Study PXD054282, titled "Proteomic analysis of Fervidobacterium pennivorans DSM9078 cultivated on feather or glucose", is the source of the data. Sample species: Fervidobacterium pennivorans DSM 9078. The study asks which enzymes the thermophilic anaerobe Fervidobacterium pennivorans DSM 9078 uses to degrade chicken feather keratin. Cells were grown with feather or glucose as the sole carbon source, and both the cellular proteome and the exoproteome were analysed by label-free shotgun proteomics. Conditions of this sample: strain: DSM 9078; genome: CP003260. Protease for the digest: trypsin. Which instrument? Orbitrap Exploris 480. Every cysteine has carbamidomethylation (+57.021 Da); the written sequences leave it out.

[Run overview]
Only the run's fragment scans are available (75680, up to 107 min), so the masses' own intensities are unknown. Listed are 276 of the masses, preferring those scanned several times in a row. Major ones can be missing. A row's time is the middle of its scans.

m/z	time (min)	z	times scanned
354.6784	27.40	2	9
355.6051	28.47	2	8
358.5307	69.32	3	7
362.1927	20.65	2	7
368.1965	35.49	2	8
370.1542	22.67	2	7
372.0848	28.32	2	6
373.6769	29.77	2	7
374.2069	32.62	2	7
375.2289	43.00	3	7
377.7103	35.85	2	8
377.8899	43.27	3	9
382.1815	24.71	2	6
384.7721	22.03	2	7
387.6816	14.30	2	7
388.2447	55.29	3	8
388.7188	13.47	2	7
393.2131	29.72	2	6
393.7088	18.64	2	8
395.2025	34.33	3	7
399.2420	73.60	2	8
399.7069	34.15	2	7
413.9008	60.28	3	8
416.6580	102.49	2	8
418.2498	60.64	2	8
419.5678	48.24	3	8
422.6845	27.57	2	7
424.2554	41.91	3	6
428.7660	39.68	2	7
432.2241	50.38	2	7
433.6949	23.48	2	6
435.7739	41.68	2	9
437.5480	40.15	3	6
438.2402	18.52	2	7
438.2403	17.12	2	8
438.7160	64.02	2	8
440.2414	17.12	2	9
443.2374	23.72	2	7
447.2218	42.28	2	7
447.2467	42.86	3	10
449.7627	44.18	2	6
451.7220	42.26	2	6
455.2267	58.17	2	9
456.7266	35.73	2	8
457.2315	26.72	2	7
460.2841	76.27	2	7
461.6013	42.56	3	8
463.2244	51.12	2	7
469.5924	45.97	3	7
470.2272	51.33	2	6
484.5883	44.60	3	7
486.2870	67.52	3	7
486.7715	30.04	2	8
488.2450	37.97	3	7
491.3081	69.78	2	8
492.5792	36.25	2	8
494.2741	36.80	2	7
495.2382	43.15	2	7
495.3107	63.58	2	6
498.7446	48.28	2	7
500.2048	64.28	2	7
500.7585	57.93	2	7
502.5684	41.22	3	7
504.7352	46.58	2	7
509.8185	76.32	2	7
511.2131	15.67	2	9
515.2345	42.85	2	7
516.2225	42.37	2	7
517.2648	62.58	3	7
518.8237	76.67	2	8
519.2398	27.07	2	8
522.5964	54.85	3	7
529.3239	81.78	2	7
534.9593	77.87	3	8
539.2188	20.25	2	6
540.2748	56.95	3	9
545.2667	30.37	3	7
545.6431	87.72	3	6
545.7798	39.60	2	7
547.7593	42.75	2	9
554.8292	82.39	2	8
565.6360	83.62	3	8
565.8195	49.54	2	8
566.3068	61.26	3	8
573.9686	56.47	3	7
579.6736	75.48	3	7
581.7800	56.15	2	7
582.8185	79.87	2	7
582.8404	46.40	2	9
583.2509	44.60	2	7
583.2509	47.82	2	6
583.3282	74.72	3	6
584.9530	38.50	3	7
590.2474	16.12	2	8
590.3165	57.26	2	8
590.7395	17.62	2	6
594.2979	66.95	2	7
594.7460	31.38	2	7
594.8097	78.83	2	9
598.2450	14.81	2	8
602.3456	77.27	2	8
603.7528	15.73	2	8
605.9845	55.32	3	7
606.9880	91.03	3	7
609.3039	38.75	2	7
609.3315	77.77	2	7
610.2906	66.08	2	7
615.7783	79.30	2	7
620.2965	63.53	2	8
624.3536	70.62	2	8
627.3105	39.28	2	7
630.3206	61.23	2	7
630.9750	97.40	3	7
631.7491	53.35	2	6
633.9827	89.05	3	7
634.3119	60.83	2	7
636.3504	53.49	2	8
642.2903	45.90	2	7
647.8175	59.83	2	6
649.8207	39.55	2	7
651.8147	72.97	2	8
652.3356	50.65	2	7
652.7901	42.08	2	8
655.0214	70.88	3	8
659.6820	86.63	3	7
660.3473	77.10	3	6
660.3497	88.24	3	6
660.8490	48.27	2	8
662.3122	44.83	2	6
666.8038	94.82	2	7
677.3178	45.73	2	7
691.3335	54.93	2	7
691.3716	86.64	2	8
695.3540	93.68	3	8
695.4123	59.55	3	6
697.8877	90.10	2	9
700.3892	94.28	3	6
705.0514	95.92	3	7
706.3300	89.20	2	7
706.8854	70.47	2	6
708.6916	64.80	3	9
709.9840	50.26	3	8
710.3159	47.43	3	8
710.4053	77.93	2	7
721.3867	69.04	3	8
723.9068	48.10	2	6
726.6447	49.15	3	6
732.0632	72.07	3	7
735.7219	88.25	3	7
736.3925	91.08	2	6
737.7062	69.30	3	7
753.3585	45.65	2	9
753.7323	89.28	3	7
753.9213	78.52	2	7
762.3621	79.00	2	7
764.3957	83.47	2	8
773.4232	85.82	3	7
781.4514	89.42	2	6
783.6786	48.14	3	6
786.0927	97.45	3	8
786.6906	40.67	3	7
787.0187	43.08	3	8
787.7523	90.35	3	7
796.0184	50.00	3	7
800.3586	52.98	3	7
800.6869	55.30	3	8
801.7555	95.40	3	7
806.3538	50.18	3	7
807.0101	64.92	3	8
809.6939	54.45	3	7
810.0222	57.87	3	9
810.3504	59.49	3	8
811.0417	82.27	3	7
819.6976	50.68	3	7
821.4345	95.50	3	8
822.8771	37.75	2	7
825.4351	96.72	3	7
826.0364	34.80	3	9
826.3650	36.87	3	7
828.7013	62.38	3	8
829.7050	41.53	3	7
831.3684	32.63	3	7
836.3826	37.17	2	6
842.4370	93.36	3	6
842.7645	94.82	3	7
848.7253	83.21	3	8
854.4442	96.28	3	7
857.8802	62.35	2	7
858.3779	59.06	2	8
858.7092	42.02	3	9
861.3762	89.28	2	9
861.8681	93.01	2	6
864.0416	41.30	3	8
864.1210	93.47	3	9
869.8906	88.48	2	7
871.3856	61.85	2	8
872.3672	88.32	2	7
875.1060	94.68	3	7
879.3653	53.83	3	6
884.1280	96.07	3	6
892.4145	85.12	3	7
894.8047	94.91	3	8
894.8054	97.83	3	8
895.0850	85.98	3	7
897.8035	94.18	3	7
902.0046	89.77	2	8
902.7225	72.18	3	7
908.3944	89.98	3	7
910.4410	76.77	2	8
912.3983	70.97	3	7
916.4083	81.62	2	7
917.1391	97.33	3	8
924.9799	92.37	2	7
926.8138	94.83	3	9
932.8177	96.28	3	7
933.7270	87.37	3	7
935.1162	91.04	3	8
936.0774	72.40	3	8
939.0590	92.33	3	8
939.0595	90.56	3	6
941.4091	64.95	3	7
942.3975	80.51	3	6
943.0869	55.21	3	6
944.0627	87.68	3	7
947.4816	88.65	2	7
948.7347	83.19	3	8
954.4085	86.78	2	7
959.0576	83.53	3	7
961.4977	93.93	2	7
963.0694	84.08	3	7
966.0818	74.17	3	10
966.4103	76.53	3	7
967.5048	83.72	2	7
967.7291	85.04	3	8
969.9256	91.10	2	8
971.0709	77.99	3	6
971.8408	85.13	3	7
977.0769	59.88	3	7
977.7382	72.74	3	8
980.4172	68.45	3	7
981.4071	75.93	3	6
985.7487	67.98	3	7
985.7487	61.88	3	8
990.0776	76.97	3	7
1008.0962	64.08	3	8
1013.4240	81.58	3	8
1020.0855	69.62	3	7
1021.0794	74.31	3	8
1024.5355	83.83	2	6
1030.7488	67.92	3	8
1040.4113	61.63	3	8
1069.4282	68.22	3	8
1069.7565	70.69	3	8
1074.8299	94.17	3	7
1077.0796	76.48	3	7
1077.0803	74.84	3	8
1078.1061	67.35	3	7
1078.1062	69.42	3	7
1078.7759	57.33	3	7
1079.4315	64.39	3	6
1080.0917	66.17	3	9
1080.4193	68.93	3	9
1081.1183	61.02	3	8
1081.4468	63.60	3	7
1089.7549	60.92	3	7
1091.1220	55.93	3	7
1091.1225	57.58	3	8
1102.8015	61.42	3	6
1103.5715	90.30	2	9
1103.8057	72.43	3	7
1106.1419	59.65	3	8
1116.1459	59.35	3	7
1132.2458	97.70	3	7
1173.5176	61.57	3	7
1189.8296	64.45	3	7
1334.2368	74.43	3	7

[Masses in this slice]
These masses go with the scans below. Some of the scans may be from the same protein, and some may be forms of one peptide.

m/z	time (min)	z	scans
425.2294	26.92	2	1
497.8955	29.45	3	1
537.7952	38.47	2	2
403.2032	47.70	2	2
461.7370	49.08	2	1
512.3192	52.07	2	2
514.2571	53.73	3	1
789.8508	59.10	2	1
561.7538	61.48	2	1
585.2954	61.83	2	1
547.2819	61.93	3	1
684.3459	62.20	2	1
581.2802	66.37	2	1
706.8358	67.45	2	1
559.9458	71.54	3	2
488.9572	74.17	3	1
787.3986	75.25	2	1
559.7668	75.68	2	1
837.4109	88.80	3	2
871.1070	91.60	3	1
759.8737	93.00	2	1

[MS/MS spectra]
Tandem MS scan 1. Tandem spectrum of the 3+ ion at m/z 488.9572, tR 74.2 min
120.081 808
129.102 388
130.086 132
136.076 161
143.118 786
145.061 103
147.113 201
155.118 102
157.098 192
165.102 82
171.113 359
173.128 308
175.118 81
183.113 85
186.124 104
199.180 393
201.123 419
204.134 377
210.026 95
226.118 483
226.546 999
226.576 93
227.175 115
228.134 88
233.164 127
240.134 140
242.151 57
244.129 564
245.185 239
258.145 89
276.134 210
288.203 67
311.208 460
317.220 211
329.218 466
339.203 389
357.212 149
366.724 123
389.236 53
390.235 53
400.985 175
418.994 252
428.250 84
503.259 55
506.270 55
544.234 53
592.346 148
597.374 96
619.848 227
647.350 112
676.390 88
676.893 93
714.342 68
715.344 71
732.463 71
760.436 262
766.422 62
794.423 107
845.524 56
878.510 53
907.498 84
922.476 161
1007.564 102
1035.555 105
Peak labels:
ion	m/z
y1	147.113
y2	204.134
y3	317.220
y5	592.346
y10(2+)	619.848
y11(2+)	676.390
b2	227.175
b5	597.374
b6	760.436
y1-H2O	129.102
y1-NH3	130.086
y2-H2O	186.124
y4-NH3	428.250
b4-NH3(2+)	233.164
a2	199.180
imm. F	120.081
imm. Y	136.076
y11(2+) iso1	676.893
ID: LIVRDYIFQIGK
Estimated confidence: 99%
From: Phosphatidylglycerol--prolipoprotein diacylglyceryl transferase (lgt, H9UD18)

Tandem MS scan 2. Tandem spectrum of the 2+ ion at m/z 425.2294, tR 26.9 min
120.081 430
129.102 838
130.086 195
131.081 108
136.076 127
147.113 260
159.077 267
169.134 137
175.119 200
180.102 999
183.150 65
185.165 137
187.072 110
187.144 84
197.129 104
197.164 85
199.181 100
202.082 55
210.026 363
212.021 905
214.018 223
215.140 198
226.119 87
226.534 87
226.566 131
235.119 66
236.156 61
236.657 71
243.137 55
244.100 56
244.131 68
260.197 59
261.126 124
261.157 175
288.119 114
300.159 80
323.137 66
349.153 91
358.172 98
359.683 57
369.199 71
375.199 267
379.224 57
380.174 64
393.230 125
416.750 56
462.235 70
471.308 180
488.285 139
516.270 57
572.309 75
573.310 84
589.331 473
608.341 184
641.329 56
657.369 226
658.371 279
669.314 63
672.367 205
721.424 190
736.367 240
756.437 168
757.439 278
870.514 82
Peak labels:
ion	m/z
y1	147.113
y2	261.157
y3	375.199
y4	488.285
y5	589.331
y6	736.367
b2	261.126
y1-H2O	129.102
y1-NH3	130.086
y2-NH3	244.131
y3-NH3	358.172
y5-NH3	572.309
y6-CH4SO	672.367
y6-H2O(2+)	359.683
b2-CH4SO	197.129
prec-CH4SO(2+)	393.230
ID: LM[Oxidation]TLNNK
Estimated confidence: 99%
From: ABC-type sugar transport system, periplasmic component (Ferpe_1216, H9UCR1)

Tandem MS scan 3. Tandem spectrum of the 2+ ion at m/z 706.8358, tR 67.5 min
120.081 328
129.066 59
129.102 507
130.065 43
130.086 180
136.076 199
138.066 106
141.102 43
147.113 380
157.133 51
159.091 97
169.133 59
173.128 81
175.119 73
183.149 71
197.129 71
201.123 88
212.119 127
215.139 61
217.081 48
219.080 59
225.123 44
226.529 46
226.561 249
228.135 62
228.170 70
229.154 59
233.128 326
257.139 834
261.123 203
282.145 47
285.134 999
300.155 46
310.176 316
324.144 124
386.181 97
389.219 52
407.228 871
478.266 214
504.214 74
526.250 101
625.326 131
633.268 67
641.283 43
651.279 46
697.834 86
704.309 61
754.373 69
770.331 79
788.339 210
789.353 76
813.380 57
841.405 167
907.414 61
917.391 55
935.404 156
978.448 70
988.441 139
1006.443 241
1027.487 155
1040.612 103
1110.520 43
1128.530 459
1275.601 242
Peak labels:
ion	m/z
y1	147.113
y2	310.176
y3	407.228
y4	478.266
y6	754.373
y7	841.405
y8	1027.487
y9	1128.530
y10	1275.601
b2	285.134
b3	386.181
b6	788.339
b7	935.404
b8	1006.443
y1-H2O	129.102
y1-NH3	130.086
y3-H2O	389.219
y9-H2O	1110.520
b5-H2O	641.283
b6-H2O	770.331
b7-H2O	917.391
a2	257.139
a7	907.414
a8	978.448
prec-H2O(2+)	697.834
int. SE	217.081
int. PY-CO	233.128
int. PY	261.123
imm. F	120.081
imm. Y	136.076
imm. W	159.091
ID: HFTWSEFAPYK
Estimated confidence: 99%
From: ABC-type sugar transport system, periplasmic component (Ferpe_1216, H9UCR1)

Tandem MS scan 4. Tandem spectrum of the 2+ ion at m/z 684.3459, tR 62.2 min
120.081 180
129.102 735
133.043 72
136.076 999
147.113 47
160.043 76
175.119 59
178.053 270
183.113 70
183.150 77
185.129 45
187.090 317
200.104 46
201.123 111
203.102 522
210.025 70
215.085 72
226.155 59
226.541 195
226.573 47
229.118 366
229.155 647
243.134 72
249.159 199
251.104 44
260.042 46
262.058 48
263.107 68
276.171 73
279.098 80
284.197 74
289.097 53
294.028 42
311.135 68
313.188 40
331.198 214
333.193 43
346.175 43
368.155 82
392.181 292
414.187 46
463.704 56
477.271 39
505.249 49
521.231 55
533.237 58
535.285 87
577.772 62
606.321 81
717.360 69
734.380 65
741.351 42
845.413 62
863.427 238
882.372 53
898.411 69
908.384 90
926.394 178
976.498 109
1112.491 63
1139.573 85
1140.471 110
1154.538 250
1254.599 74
Peak labels:
ion	m/z
y2	203.102
y3	331.198
y5	535.285
y6	606.321
y7	734.380
y8	863.427
y9	976.498
y10	1139.573
y11	1254.599
b2	229.118
b3	392.181
y3-H2O	313.188
y7-NH3	717.360
y8-H2O	845.413
a2	201.123
int. QA	200.104
int. KP	226.155
int. IE	243.134
int. DY-CO	251.104
int. FK	276.171
int. DY	279.098
int. GFK	333.193
imm. F	120.081
imm. Y	136.076
ID: IDYIEQAGFKPS
Estimated confidence: 99%
From: ABC-type sugar transport system, periplasmic component (Ferpe_1216, H9UCR1)

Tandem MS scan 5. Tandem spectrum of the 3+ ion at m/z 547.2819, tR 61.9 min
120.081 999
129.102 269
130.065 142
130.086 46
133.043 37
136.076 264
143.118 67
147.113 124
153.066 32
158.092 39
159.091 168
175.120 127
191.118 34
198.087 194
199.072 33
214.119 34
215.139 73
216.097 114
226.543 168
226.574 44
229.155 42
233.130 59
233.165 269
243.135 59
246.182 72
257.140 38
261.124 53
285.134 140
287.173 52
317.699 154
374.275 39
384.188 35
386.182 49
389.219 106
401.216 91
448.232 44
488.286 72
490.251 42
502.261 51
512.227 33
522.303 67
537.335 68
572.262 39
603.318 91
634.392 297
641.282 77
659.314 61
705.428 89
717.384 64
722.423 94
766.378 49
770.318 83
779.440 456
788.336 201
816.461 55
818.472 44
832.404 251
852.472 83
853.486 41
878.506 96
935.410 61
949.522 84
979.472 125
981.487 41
Compared with scan 3, this peptide measures about 227.17 Da heavier. Shared peaks include scan 3's b2, b3, b6, b7 and y1. Moved by the same mass: scan 3's y2 to 537.335 (y4 here), y3 to 634.392 (y5 here), y4 to 705.428 (y6 here).
Peak labels:
ion	m/z
y1	147.113
y2	246.182
y3	374.275
y4	537.335
y5	634.392
y5(2+)	317.699
y6	705.428
b2	285.134
b3	386.182
b4	572.262
b6	788.336
b7	935.410
y1-H2O	129.102
y1-NH3	130.086
y2-NH3	229.155
b5-H2O	641.282
b6-H2O	770.318
a2	257.140
int. PY-CO	233.130
int. PY	261.124
int. PYK	389.219
int. PYKV	488.286
imm. F	120.081
imm. Y	136.076
imm. W	159.091
ID: HFTWSEFAPYKVK
Estimated confidence: 99%
From: ABC-type sugar transport system, periplasmic component (Ferpe_1216, H9UCR1)
Probably mixed in: GSAVGSLLAYR, charge 2, m/z 547.30; its peaks: y1 175.120, b3 216.097, y4 522.303, y6 722.423, y7 779.440, y8 878.506

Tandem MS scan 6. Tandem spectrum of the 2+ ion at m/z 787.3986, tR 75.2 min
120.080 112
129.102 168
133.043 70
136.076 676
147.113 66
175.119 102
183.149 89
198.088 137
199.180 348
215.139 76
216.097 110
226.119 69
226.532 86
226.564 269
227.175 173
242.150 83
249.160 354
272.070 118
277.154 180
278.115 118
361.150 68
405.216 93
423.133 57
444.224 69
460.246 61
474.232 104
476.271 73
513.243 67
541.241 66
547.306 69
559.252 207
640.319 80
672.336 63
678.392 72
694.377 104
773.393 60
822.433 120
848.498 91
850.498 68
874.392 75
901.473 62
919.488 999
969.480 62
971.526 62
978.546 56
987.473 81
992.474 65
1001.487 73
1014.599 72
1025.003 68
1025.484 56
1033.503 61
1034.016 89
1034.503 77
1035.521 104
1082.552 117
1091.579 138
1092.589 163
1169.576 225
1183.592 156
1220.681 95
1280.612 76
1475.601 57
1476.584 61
Peak labels:
ion	m/z
y1	147.113
y4	476.271
y5	547.306
y6	694.377
y8	822.433
y9	919.488
y9(2+)	460.246
y10	1082.552
y11	1169.576
b2	277.154
b3	405.216
y1-H2O	129.102
y9-H2O	901.473
y12-NH3	1280.612
y12-H2O(2+)	640.319
b4-H2O	474.232
a2	249.160
int. QS-H2O	198.088
int. LT	215.139
int. QS	216.097
int. PGA	226.119
int. LQ	242.150
int. PGAFA	444.224
int. PGAFAD	559.252
imm. F	120.080
imm. Y	136.076
ID: YLQSYPGAFADLTK
Estimated confidence: 99%
From: ABC-type sugar transport system, periplasmic component (Ferpe_1216, H9UCR1)

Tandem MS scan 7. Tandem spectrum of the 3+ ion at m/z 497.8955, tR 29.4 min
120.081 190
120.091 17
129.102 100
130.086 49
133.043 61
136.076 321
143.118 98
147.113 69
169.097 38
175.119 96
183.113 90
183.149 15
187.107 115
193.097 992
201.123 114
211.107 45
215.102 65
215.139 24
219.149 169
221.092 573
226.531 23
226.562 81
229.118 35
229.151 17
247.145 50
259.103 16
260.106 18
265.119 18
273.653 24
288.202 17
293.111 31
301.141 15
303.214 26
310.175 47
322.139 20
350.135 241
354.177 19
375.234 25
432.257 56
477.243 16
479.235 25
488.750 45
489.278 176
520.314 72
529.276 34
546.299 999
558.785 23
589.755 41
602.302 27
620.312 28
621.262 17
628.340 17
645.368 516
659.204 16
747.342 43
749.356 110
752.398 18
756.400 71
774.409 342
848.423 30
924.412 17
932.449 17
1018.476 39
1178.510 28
Peak labels:
ion	m/z
y1	147.113
y2	310.175
y4	520.314
y8	1018.476
y9	1178.510
y9(2+)	589.755
b2	215.102
y1-H2O	129.102
y1-NH3	130.086
a2	187.107
imm. C(cam)	133.043
imm. Y	136.076
ID: VDVCSNCHPLYK
Estimated confidence: 90%
From: Large ribosomal subunit protein bL31 (rpmE, H9UAL5)

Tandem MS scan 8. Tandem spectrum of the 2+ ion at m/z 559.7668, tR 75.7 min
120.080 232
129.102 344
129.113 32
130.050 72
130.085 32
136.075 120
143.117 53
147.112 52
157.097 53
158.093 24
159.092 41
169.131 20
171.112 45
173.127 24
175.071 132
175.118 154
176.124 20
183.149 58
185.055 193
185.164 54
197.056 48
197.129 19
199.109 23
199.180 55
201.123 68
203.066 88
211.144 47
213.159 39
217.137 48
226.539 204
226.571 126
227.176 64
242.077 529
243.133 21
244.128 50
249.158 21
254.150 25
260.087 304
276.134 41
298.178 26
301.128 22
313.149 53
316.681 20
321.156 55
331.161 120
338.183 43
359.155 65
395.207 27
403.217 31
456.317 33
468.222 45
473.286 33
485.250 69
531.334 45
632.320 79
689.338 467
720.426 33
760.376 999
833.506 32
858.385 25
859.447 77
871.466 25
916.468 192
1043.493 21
Peak labels:
ion	m/z
y1	175.118
y2	338.183
y3	485.250
y4	632.320
y5	689.338
y6	760.376
y7	859.447
y8	916.468
b2	203.066
b3	260.087
b4	359.155
y1-NH3	158.093
y2-NH3	321.156
y3-NH3	468.222
b2-H2O	185.055
b3-H2O	242.077
a2	175.071
a4	331.161
int. GV-CO	129.102
int. VA-CO	143.117
int. GV	157.097
int. VA	171.112
int. SGV	244.128
int. AGF	276.134
imm. F	120.080
imm. R	129.113
imm. Y	136.075
ID: DSGVAGFFYR
Estimated confidence: 99%
From: ABC-type sugar transport system, periplasmic component (Ferpe_1216, H9UCR1)

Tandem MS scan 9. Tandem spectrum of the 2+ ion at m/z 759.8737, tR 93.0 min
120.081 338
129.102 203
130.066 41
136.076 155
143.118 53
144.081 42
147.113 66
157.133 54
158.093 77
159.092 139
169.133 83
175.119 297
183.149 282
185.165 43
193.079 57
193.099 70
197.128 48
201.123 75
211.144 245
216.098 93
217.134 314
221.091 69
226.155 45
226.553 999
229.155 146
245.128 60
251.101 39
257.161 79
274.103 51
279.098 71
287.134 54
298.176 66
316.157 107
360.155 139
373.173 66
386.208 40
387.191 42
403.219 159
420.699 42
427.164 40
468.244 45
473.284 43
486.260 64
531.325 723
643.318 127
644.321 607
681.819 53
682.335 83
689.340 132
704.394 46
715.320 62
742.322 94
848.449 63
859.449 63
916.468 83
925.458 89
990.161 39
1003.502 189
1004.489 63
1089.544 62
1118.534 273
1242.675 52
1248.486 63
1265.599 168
Relative to scan 8, this peptide measures about 400.21 Da heavier. Shared peaks include scan 8's y1, y5, y7 and y8.
Peak labels:
ion	m/z
y1	175.119
y5	689.340
y7	859.449
y8	916.468
y9	1003.502
y10	1118.534
y11	1265.599
y12(2+)	681.819
y1-NH3	158.093
a2	129.102
a3	226.155
int. PFD	360.155
imm. F	120.081
imm. Y	136.076
ID: GVPFDSGVAGFFYR
Estimated confidence: 99%
From: ABC-type sugar transport system, periplasmic component (Ferpe_1216, H9UCR1)

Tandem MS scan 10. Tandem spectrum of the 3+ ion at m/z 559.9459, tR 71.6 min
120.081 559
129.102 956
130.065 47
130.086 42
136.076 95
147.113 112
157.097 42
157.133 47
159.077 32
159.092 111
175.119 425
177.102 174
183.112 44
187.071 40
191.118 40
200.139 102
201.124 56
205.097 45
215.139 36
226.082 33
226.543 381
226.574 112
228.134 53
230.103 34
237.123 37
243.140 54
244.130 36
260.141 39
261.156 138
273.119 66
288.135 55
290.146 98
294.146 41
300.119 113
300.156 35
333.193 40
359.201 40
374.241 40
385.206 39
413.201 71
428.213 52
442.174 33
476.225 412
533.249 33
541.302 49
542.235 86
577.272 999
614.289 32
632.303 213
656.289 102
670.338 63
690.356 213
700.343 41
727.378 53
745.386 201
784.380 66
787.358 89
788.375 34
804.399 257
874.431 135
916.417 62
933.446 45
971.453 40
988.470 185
Peak labels:
ion	m/z
y1	175.119
y2	290.146
y3	476.225
y4	577.272
y5	690.356
y6	804.399
y7	933.446
b2	205.097
b3	333.193
b6	632.303
b7	745.386
b8	874.431
b9	988.470
y2-NH3	273.119
y3-NH3(2+)	230.103
y7-NH3	916.417
b6-H2O	614.289
b7-H2O	727.378
b9-NH3	971.453
a2	177.102
int. NI-CO	200.139
int. IT	215.139
int. NI	228.134
int. TW-CO	260.141
int. TW	288.135
int. PSD	300.119
int. PSDL	413.201
int. KPSD	428.213
int. PSDLEN	656.289
imm. F	120.081
imm. W	159.092
ID: GFKPSDLENITWDR
Estimated confidence: 99%
From: ABC-type sugar transport system, periplasmic component (Ferpe_1216, H9UCR1)

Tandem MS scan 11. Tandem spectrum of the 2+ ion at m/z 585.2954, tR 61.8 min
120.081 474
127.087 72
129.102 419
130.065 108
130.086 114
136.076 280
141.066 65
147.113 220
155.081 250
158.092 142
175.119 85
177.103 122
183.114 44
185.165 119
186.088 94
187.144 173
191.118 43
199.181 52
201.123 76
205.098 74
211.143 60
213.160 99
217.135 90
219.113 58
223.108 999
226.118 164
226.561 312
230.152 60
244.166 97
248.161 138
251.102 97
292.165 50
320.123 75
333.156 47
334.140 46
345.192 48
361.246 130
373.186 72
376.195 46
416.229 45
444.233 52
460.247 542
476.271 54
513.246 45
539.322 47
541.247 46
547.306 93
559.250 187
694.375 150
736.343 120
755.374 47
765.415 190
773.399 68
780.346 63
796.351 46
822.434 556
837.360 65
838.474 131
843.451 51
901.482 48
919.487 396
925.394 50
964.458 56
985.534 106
Relative to scan 6, this peptide measures about 404.21 Da lighter. Shared peaks include that scan's y1, y4, y5, y6, y8, y9 and y9(2+).
Peak labels:
ion	m/z
y1	147.113
y2	248.161
y3	361.246
y4	476.271
y5	547.306
y6	694.375
y7	765.415
y8	822.434
y9	919.487
y9(2+)	460.247
b2	251.102
y1-H2O	129.102
y1-NH3	130.086
y2-H2O	230.152
y9-H2O	901.482
a2	223.108
int. PG-CO	127.087
int. PG	155.081
int. AF-CO	191.118
int. AF	219.113
int. PGA	226.118
int. FAD	334.140
int. PGAF	373.186
int. PGAFAD	559.250
imm. F	120.081
imm. Y	136.076
ID: SYPGAFADLTK
Estimated confidence: 99%
From: ABC-type sugar transport system, periplasmic component (Ferpe_1216, H9UCR1)

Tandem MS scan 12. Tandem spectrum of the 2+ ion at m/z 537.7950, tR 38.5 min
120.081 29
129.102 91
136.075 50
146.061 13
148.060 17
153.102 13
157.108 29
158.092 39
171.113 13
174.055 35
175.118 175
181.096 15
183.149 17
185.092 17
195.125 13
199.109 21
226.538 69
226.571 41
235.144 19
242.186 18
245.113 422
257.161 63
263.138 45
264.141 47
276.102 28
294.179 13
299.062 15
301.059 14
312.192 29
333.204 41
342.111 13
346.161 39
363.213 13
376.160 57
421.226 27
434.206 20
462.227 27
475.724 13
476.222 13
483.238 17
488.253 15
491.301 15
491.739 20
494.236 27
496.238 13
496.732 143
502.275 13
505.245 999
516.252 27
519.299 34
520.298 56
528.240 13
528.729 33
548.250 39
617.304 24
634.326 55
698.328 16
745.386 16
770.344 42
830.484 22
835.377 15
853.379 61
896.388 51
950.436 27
Peak labels:
ion	m/z
y1	148.060
y2	245.113
y3	346.161
b2	242.186
b4	519.299
b7	830.484
a4	491.301
imm. Y	136.075
ID: LKNYPITPE
Estimated confidence: 98%
From: Phosphatidylglycerol--prolipoprotein diacylglyceryl transferase (lgt, H9UD18)

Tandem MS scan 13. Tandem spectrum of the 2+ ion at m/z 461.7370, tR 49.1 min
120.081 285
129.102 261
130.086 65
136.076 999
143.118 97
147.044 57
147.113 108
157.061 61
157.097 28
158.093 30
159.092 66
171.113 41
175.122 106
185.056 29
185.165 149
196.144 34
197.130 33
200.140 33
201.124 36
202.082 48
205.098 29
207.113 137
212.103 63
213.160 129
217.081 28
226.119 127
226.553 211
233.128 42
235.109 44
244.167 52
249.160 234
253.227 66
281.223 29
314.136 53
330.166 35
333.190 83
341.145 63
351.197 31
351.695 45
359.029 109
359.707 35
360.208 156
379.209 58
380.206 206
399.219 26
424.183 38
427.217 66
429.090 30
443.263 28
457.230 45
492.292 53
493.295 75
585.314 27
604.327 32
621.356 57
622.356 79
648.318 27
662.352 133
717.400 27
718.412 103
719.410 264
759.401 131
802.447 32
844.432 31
Peak labels:
ion	m/z
y1	147.113
y2	333.190
y5	662.352
y6	759.401
y6(2+)	380.206
y1-H2O	129.102
y1-NH3	130.086
a2	233.128
int. PSE	314.136
int. SEI	330.166
int. PSEI	427.217
imm. Y	136.076
imm. W	159.092
ID: YPSEIWK
Estimated confidence: 95%
From: Phosphatidylglycerol--prolipoprotein diacylglyceryl transferase (lgt, H9UD18)

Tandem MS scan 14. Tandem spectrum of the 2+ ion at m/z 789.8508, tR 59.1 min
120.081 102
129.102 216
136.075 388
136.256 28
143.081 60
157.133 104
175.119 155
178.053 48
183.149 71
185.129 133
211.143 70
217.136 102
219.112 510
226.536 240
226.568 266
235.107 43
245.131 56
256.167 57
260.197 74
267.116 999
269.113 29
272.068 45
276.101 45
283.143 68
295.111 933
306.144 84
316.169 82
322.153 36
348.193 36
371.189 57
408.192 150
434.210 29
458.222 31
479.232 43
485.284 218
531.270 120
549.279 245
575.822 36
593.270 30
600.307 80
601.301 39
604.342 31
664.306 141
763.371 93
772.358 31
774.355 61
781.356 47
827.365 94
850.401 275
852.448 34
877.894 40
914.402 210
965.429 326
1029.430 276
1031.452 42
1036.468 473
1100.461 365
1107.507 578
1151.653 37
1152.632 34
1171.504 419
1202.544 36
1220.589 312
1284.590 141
Peak labels:
ion	m/z
y1	175.119
y2	322.153
y5	549.279
y6	664.306
y7	827.365
y8	914.402
y9	1029.430
y10	1100.461
y11	1171.504
y12	1284.590
b2	295.111
b3	408.192
b4	479.232
y5-CH4SO	485.284
y6-CH4SO	600.307
y7-CH4SO	763.371
y8-CH4SO	850.401
y9-CH4SO	965.429
y10-CH4SO	1036.468
y11-CH4SO	1107.507
y12-CH4SO	1220.589
a2	267.116
int. AA	143.081
int. IA-CO	157.133
int. IA	185.129
int. MI-CO	217.136
int. MI	245.131
int. IAA	256.167
int. MIA	316.169
int. IAAD	371.189
imm. Y	136.075
ID: YMIAADSYDGGLM[Oxidation]R
Estimated confidence: 99%
From: ABC-type sugar transport system, periplasmic component (Ferpe_1216, H9UCR1)

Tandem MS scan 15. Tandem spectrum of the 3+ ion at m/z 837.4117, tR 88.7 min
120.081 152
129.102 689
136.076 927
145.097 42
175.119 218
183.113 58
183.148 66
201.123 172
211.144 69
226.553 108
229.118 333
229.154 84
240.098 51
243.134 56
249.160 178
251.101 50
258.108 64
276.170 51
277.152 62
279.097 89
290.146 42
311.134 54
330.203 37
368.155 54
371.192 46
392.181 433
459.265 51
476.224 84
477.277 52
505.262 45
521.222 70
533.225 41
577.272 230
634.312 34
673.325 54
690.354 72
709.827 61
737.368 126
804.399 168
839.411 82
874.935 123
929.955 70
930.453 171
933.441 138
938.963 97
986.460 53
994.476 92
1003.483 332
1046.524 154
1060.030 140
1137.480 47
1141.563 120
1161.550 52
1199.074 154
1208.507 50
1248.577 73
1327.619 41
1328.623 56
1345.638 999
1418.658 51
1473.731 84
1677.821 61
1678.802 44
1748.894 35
Relative to scan 10, this peptide measures about 832.40 Da heavier. Shared peaks include scan 10's y1, y2, y3, y4, y5, y6 and y7.
Peak labels:
ion	m/z
y1	175.119
y2	290.146
y3	476.224
y4	577.272
y5	690.354
y6	804.399
y7	933.441
y8	1046.524
y9	1161.550
y10	1248.577
y11	1345.638
y11(2+)	673.325
y12	1473.731
y12(2+)	737.368
y14	1677.821
y14(2+)	839.411
y15(2+)	874.935
y16(2+)	938.963
y17(2+)	1003.483
y18(2+)	1060.030
y19(2+)	1141.563
y20(2+)	1199.074
b2	229.118
b3	392.181
b4	505.262
b5	634.312
y11-H2O	1327.619
y16-H2O(2+)	929.955
y16-NH3(2+)	930.453
y17-H2O(2+)	994.476
a2	201.123
int. EQ-H2O	240.098
int. IE	243.134
int. YI-CO	249.160
int. DY-CO	251.101
int. EQ	258.108
int. FK	276.170
int. YI	277.152
int. DY	279.097
int. IEQ	371.192
int. DYIE	521.222
imm. F	120.081
imm. Y	136.076
y11-H2O iso1	1328.623
ID: IDYIEQAGFKPSDLENITWDR
Estimated confidence: 99%
From: ABC-type sugar transport system, periplasmic component (Ferpe_1216, H9UCR1)

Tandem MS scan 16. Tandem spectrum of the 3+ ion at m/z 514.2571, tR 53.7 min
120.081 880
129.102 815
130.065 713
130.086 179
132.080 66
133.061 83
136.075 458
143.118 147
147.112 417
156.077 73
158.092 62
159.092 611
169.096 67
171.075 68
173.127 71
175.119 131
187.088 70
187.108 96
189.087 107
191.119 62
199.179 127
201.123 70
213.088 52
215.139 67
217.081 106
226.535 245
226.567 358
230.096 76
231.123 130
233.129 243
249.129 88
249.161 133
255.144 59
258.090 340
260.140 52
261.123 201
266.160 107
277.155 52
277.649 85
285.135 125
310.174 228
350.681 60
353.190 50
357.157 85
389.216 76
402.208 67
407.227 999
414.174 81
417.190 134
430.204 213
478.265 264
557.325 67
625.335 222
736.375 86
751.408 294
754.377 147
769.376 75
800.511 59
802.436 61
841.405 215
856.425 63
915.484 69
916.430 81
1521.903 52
Compared with scan 3, this peptide measures about 128.09 Da heavier. The peaks in common include that scan's y1, y2, y3, y4, y6 and y7. Moved by the same mass: that scan's b6 to 916.430 (b7 here).
Peak labels:
ion	m/z
y1	147.112
y2	310.174
y3	407.227
y4	478.265
y5	625.335
y6	754.377
y7	841.405
b2	266.160
b5(2+)	350.681
b7	916.430
y1-H2O	129.102
y1-NH3	130.086
y3-H2O	389.216
y4-NH3(2+)	231.123
y6-H2O	736.375
b4-NH3(2+)	249.129
b6-H2O	769.376
int. AP	169.096
int. SE-CO	189.087
int. SE	217.081
int. PY-CO	233.129
int. PY	261.123
int. HF	285.135
imm. F	120.081
imm. Y	136.075
imm. W	159.092
ID: KHFTWSEFAPYK
Estimated confidence: 99%
From: ABC-type sugar transport system, periplasmic component (Ferpe_1216, H9UCR1)

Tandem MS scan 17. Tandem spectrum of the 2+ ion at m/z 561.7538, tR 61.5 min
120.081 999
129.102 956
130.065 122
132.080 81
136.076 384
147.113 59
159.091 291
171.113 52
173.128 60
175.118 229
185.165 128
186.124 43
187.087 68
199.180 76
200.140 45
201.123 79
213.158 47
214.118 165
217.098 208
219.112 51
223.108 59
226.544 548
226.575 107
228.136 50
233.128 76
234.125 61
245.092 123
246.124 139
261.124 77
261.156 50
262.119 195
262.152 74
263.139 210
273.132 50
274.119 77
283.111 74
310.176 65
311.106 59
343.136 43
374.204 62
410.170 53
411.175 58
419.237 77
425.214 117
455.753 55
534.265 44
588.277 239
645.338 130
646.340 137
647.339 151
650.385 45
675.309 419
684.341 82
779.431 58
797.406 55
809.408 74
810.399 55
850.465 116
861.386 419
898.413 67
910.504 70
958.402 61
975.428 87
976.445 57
Peak labels:
ion	m/z
y1	175.118
y2	262.152
y3	425.214
y4	588.277
y5	675.309
y6	861.386
y7	975.428
b2	262.119
y7-NH3	958.402
b2-NH3	245.092
a2	234.125
int. WS-CO	246.124
int. WS	274.119
imm. F	120.081
imm. Y	136.076
imm. W	159.091
ID: FNWSYYSR
Estimated confidence: 99%
From: Phosphatidylglycerol--prolipoprotein diacylglyceryl transferase (lgt, H9UD18)

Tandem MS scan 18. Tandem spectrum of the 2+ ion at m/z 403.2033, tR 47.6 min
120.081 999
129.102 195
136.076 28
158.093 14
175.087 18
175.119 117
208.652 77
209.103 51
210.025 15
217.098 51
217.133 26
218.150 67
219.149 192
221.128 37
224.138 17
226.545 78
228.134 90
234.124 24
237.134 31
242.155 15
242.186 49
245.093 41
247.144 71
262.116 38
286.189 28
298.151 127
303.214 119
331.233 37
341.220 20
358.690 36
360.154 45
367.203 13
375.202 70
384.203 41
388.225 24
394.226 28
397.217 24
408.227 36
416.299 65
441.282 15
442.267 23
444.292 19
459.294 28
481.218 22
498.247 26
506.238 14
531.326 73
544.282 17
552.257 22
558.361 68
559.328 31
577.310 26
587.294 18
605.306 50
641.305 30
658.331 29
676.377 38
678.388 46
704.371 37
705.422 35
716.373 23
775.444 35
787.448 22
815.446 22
Peak labels:
ion	m/z
y3	298.151
y4	397.217
y5	544.282
y6	658.331
b2	262.116
y6-NH3	641.305
b2-NH3	245.093
a2	234.124
int. FVH	384.203
imm. F	120.081
ID: FNFVHAA
Estimated confidence: 60%
Alternative assignments: something unlisted (40%)
From: Phosphatidylglycerol--prolipoprotein diacylglyceryl transferase (lgt, H9UD18), if the peptide is right

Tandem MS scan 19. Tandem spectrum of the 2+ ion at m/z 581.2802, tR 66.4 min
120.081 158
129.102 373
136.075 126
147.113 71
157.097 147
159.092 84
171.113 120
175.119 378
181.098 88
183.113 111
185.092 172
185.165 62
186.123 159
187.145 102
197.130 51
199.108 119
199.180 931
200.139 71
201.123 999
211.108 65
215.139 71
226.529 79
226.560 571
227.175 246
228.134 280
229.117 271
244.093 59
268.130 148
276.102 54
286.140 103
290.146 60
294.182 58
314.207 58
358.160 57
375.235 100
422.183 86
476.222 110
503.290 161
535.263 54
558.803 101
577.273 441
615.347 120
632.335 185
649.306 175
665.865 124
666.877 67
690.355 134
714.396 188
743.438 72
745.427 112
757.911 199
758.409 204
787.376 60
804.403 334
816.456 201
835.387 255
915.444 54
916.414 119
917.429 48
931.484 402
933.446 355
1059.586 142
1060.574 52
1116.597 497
Against scan 10, the neutral mass is about 516.27 Da lighter. The peaks in common include scan 10's y1, y2, y3, y4, y5, y6 and y7. Moved by the same mass: that scan's b7 to 229.117 (b2 here), b8 to 358.160 (b3 here).
Peak labels:
ion	m/z
y1	175.119
y2	290.146
y3	476.222
y4	577.273
y5	690.355
y6	804.403
y7	933.446
b2	229.117
b3	358.160
y6-NH3	787.376
y7-NH3	916.414
b2-H2O	211.108
a2	201.123
imm. W	159.092
ID: DLENITWDR
Estimated confidence: 99%
From: ABC-type sugar transport system, periplasmic component (Ferpe_1216, H9UCR1)

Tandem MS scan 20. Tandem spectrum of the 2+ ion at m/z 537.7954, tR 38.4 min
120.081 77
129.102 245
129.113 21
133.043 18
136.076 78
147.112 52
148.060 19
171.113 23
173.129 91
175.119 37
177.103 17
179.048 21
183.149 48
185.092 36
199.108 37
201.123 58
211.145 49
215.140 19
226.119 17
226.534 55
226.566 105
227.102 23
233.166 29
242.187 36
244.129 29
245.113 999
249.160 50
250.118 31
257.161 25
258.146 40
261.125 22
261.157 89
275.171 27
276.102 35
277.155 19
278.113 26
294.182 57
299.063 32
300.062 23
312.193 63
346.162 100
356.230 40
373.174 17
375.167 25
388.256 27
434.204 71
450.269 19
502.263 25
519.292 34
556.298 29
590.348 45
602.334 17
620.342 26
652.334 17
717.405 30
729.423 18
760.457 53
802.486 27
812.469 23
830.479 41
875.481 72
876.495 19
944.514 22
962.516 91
Same precursor as scan 12 and at about the same time. Recurring here: scan 12's b2, b4, b7, y1, y2 and y3.
Peak labels:
ion	m/z
y1	148.060
y2	245.113
y3	346.162
y5	556.298
b2	242.187
b3	356.230
b4	519.292
b6	729.423
b7	830.479
y2-H2O	227.102
b4-NH3	502.263
b7-H2O	812.469
a7	802.486
int. PIT-H2O	294.182
int. PIT	312.193
int. NYP	375.167
imm. Y	136.076
ID: LKNYPITPE
Estimated confidence: 99%
From: Phosphatidylglycerol--prolipoprotein diacylglyceryl transferase (lgt, H9UD18)

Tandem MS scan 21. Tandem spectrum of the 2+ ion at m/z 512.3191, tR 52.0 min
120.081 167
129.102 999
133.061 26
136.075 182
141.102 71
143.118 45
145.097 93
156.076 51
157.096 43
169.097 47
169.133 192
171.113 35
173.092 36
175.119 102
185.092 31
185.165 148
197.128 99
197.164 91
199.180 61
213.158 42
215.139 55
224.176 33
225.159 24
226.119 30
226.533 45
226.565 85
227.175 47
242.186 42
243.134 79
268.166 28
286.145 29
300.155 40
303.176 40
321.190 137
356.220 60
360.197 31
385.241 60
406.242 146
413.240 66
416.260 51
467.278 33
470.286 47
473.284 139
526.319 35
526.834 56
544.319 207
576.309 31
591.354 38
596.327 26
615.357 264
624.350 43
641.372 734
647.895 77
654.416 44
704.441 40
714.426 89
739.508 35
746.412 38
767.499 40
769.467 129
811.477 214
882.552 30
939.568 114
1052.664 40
Peak labels:
ion	m/z
y1	175.119
y4	416.260
y5	544.319
y6	615.357
y7	714.426
y8	811.477
y8(2+)	406.242
b2	213.158
b6-NH3	591.354
a2	185.165
int. PVA	268.166
ID: VLPVAQAIGR
Estimated confidence: 98%
From: Phosphatidylglycerol--prolipoprotein diacylglyceryl transferase (lgt, H9UD18)

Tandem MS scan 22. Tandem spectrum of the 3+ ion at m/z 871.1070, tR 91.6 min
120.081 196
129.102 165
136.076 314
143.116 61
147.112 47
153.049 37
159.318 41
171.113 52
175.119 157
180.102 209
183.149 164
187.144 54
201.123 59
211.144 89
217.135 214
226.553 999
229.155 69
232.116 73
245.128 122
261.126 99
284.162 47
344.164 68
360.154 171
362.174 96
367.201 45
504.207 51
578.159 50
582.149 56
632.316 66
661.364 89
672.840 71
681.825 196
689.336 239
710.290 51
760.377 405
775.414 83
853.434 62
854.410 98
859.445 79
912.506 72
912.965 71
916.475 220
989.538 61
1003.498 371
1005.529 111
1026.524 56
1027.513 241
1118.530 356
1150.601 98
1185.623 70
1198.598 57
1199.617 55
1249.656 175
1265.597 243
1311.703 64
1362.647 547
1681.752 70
Compared with scan 9, this peptide measures about 1092.57 Da heavier. The peaks in common include that scan's y1, y5, y7, y8, y9, y10, y11 and y12(2+).
Peak labels:
ion	m/z
y1	175.119
y4	632.316
y5	689.336
y6	760.377
y7	859.445
y8	916.475
y9	1003.498
y10	1118.530
y11	1265.597
y12	1362.647
y12(2+)	681.825
b2	261.126
b3	362.174
b10	1150.601
b11	1249.656
b3-H2O	344.164
b8-H2O	912.506
int. VA-CO	143.116
int. VA	171.113
int. PF-CO	217.135
int. PF	245.128
int. PFD	360.154
int. PFDSG	504.207
imm. F	120.081
imm. Y	136.076
ID: LM[Oxidation]TLNNKVYGVPFDSGVAGFFYR
Estimated confidence: 99%
From: ABC-type sugar transport system, periplasmic component (Ferpe_1216, H9UCR1)

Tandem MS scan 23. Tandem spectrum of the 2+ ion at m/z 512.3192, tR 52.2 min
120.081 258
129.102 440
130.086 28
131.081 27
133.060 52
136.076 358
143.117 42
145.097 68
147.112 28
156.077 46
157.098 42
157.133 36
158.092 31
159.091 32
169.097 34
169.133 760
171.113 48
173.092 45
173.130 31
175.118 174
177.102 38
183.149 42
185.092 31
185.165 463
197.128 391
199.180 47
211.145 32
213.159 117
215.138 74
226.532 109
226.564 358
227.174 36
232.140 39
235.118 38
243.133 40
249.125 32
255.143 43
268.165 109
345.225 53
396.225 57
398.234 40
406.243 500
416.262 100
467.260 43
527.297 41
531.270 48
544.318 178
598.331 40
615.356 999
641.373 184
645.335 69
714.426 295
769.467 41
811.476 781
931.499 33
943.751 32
The same precursor as scan 21 and at about the same time. Shared peaks include that scan's b2, y1, y4, y5, y6, y7, y8 and y8(2+).
Peak labels:
ion	m/z
y1	175.118
y2	232.140
y3	345.225
y4	416.262
y5	544.318
y6	615.356
y7	714.426
y8	811.476
y8(2+)	406.243
b2	213.159
y1-NH3	158.092
y5-NH3	527.297
y6-NH3	598.331
a2	185.165
int. VA-CO	143.117
int. PV-CO	169.133
int. VA	171.113
int. LP-CO	183.149
int. PV	197.128
int. LP	211.145
int. PVA	268.165
int. PVAQ	396.225
int. PVAQA	467.260
ID: VLPVAQAIGR
Estimated confidence: 99%
From: Phosphatidylglycerol--prolipoprotein diacylglyceryl transferase (lgt, H9UD18)

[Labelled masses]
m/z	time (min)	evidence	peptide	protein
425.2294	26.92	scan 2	LM[Oxidation]TLNNK	ABC-type sugar transport system, periplasmic component (H9UCR1)
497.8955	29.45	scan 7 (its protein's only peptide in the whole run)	VDVCSNCHPLYK	rpmE (rests on one peptide)
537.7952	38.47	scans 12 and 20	LKNYPITPE	lgt
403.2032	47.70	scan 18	FNFVHAA (uncertain)	lgt, if the peptide is right
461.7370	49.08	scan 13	YPSEIWK	lgt
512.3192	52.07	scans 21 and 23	VLPVAQAIGR	lgt
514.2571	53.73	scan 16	KHFTWSEFAPYK	ABC-type sugar transport system, periplasmic component (H9UCR1)
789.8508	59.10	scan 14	YMIAADSYDGGLM[Oxidation]R	ABC-type sugar transport system, periplasmic component (H9UCR1)
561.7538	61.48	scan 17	FNWSYYSR	lgt
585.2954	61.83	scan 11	SYPGAFADLTK	ABC-type sugar transport system, periplasmic component (H9UCR1)
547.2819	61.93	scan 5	HFTWSEFAPYKVK	ABC-type sugar transport system, periplasmic component (H9UCR1)
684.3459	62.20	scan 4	IDYIEQAGFKPS	ABC-type sugar transport system, periplasmic component (H9UCR1)
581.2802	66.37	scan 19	DLENITWDR	ABC-type sugar transport system, periplasmic component (H9UCR1)
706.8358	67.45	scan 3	HFTWSEFAPYK	ABC-type sugar transport system, periplasmic component (H9UCR1)
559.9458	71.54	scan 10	GFKPSDLENITWDR	ABC-type sugar transport system, periplasmic component (H9UCR1)
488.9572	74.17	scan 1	LIVRDYIFQIGK	lgt
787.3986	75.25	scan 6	YLQSYPGAFADLTK	ABC-type sugar transport system, periplasmic component (H9UCR1)
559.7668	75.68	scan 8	DSGVAGFFYR	ABC-type sugar transport system, periplasmic component (H9UCR1)
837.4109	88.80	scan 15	IDYIEQAGFKPSDLENITWDR	ABC-type sugar transport system, periplasmic component (H9UCR1)
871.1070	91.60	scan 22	LM[Oxidation]TLNNKVYGVPFDSGVAGFFYR	ABC-type sugar transport system, periplasmic component (H9UCR1)
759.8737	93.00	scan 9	GVPFDSGVAGFFYR	ABC-type sugar transport system, periplasmic component (H9UCR1)

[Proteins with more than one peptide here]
- Scans 1, 12, 13, 17, 20, 21 and 23: 5 peptides of Phosphatidylglycerol--prolipoprotein diacylglyceryl transferase (lgt, H9UD18). These scans cover residues 35-46, 71-79, 103-117 and 158-167 of its 295 residues. Scan 18 may belong here too.
- Scans 2, 3, 4, 5, 6, 8, 9, 10, 11, 14, 15, 16, 19 and 22: 14 peptides of ABC-type sugar transport system, periplasmic component (Ferpe_1216, H9UCR1). These scans cover residues 97-167 and 182-195 of its 419 residues.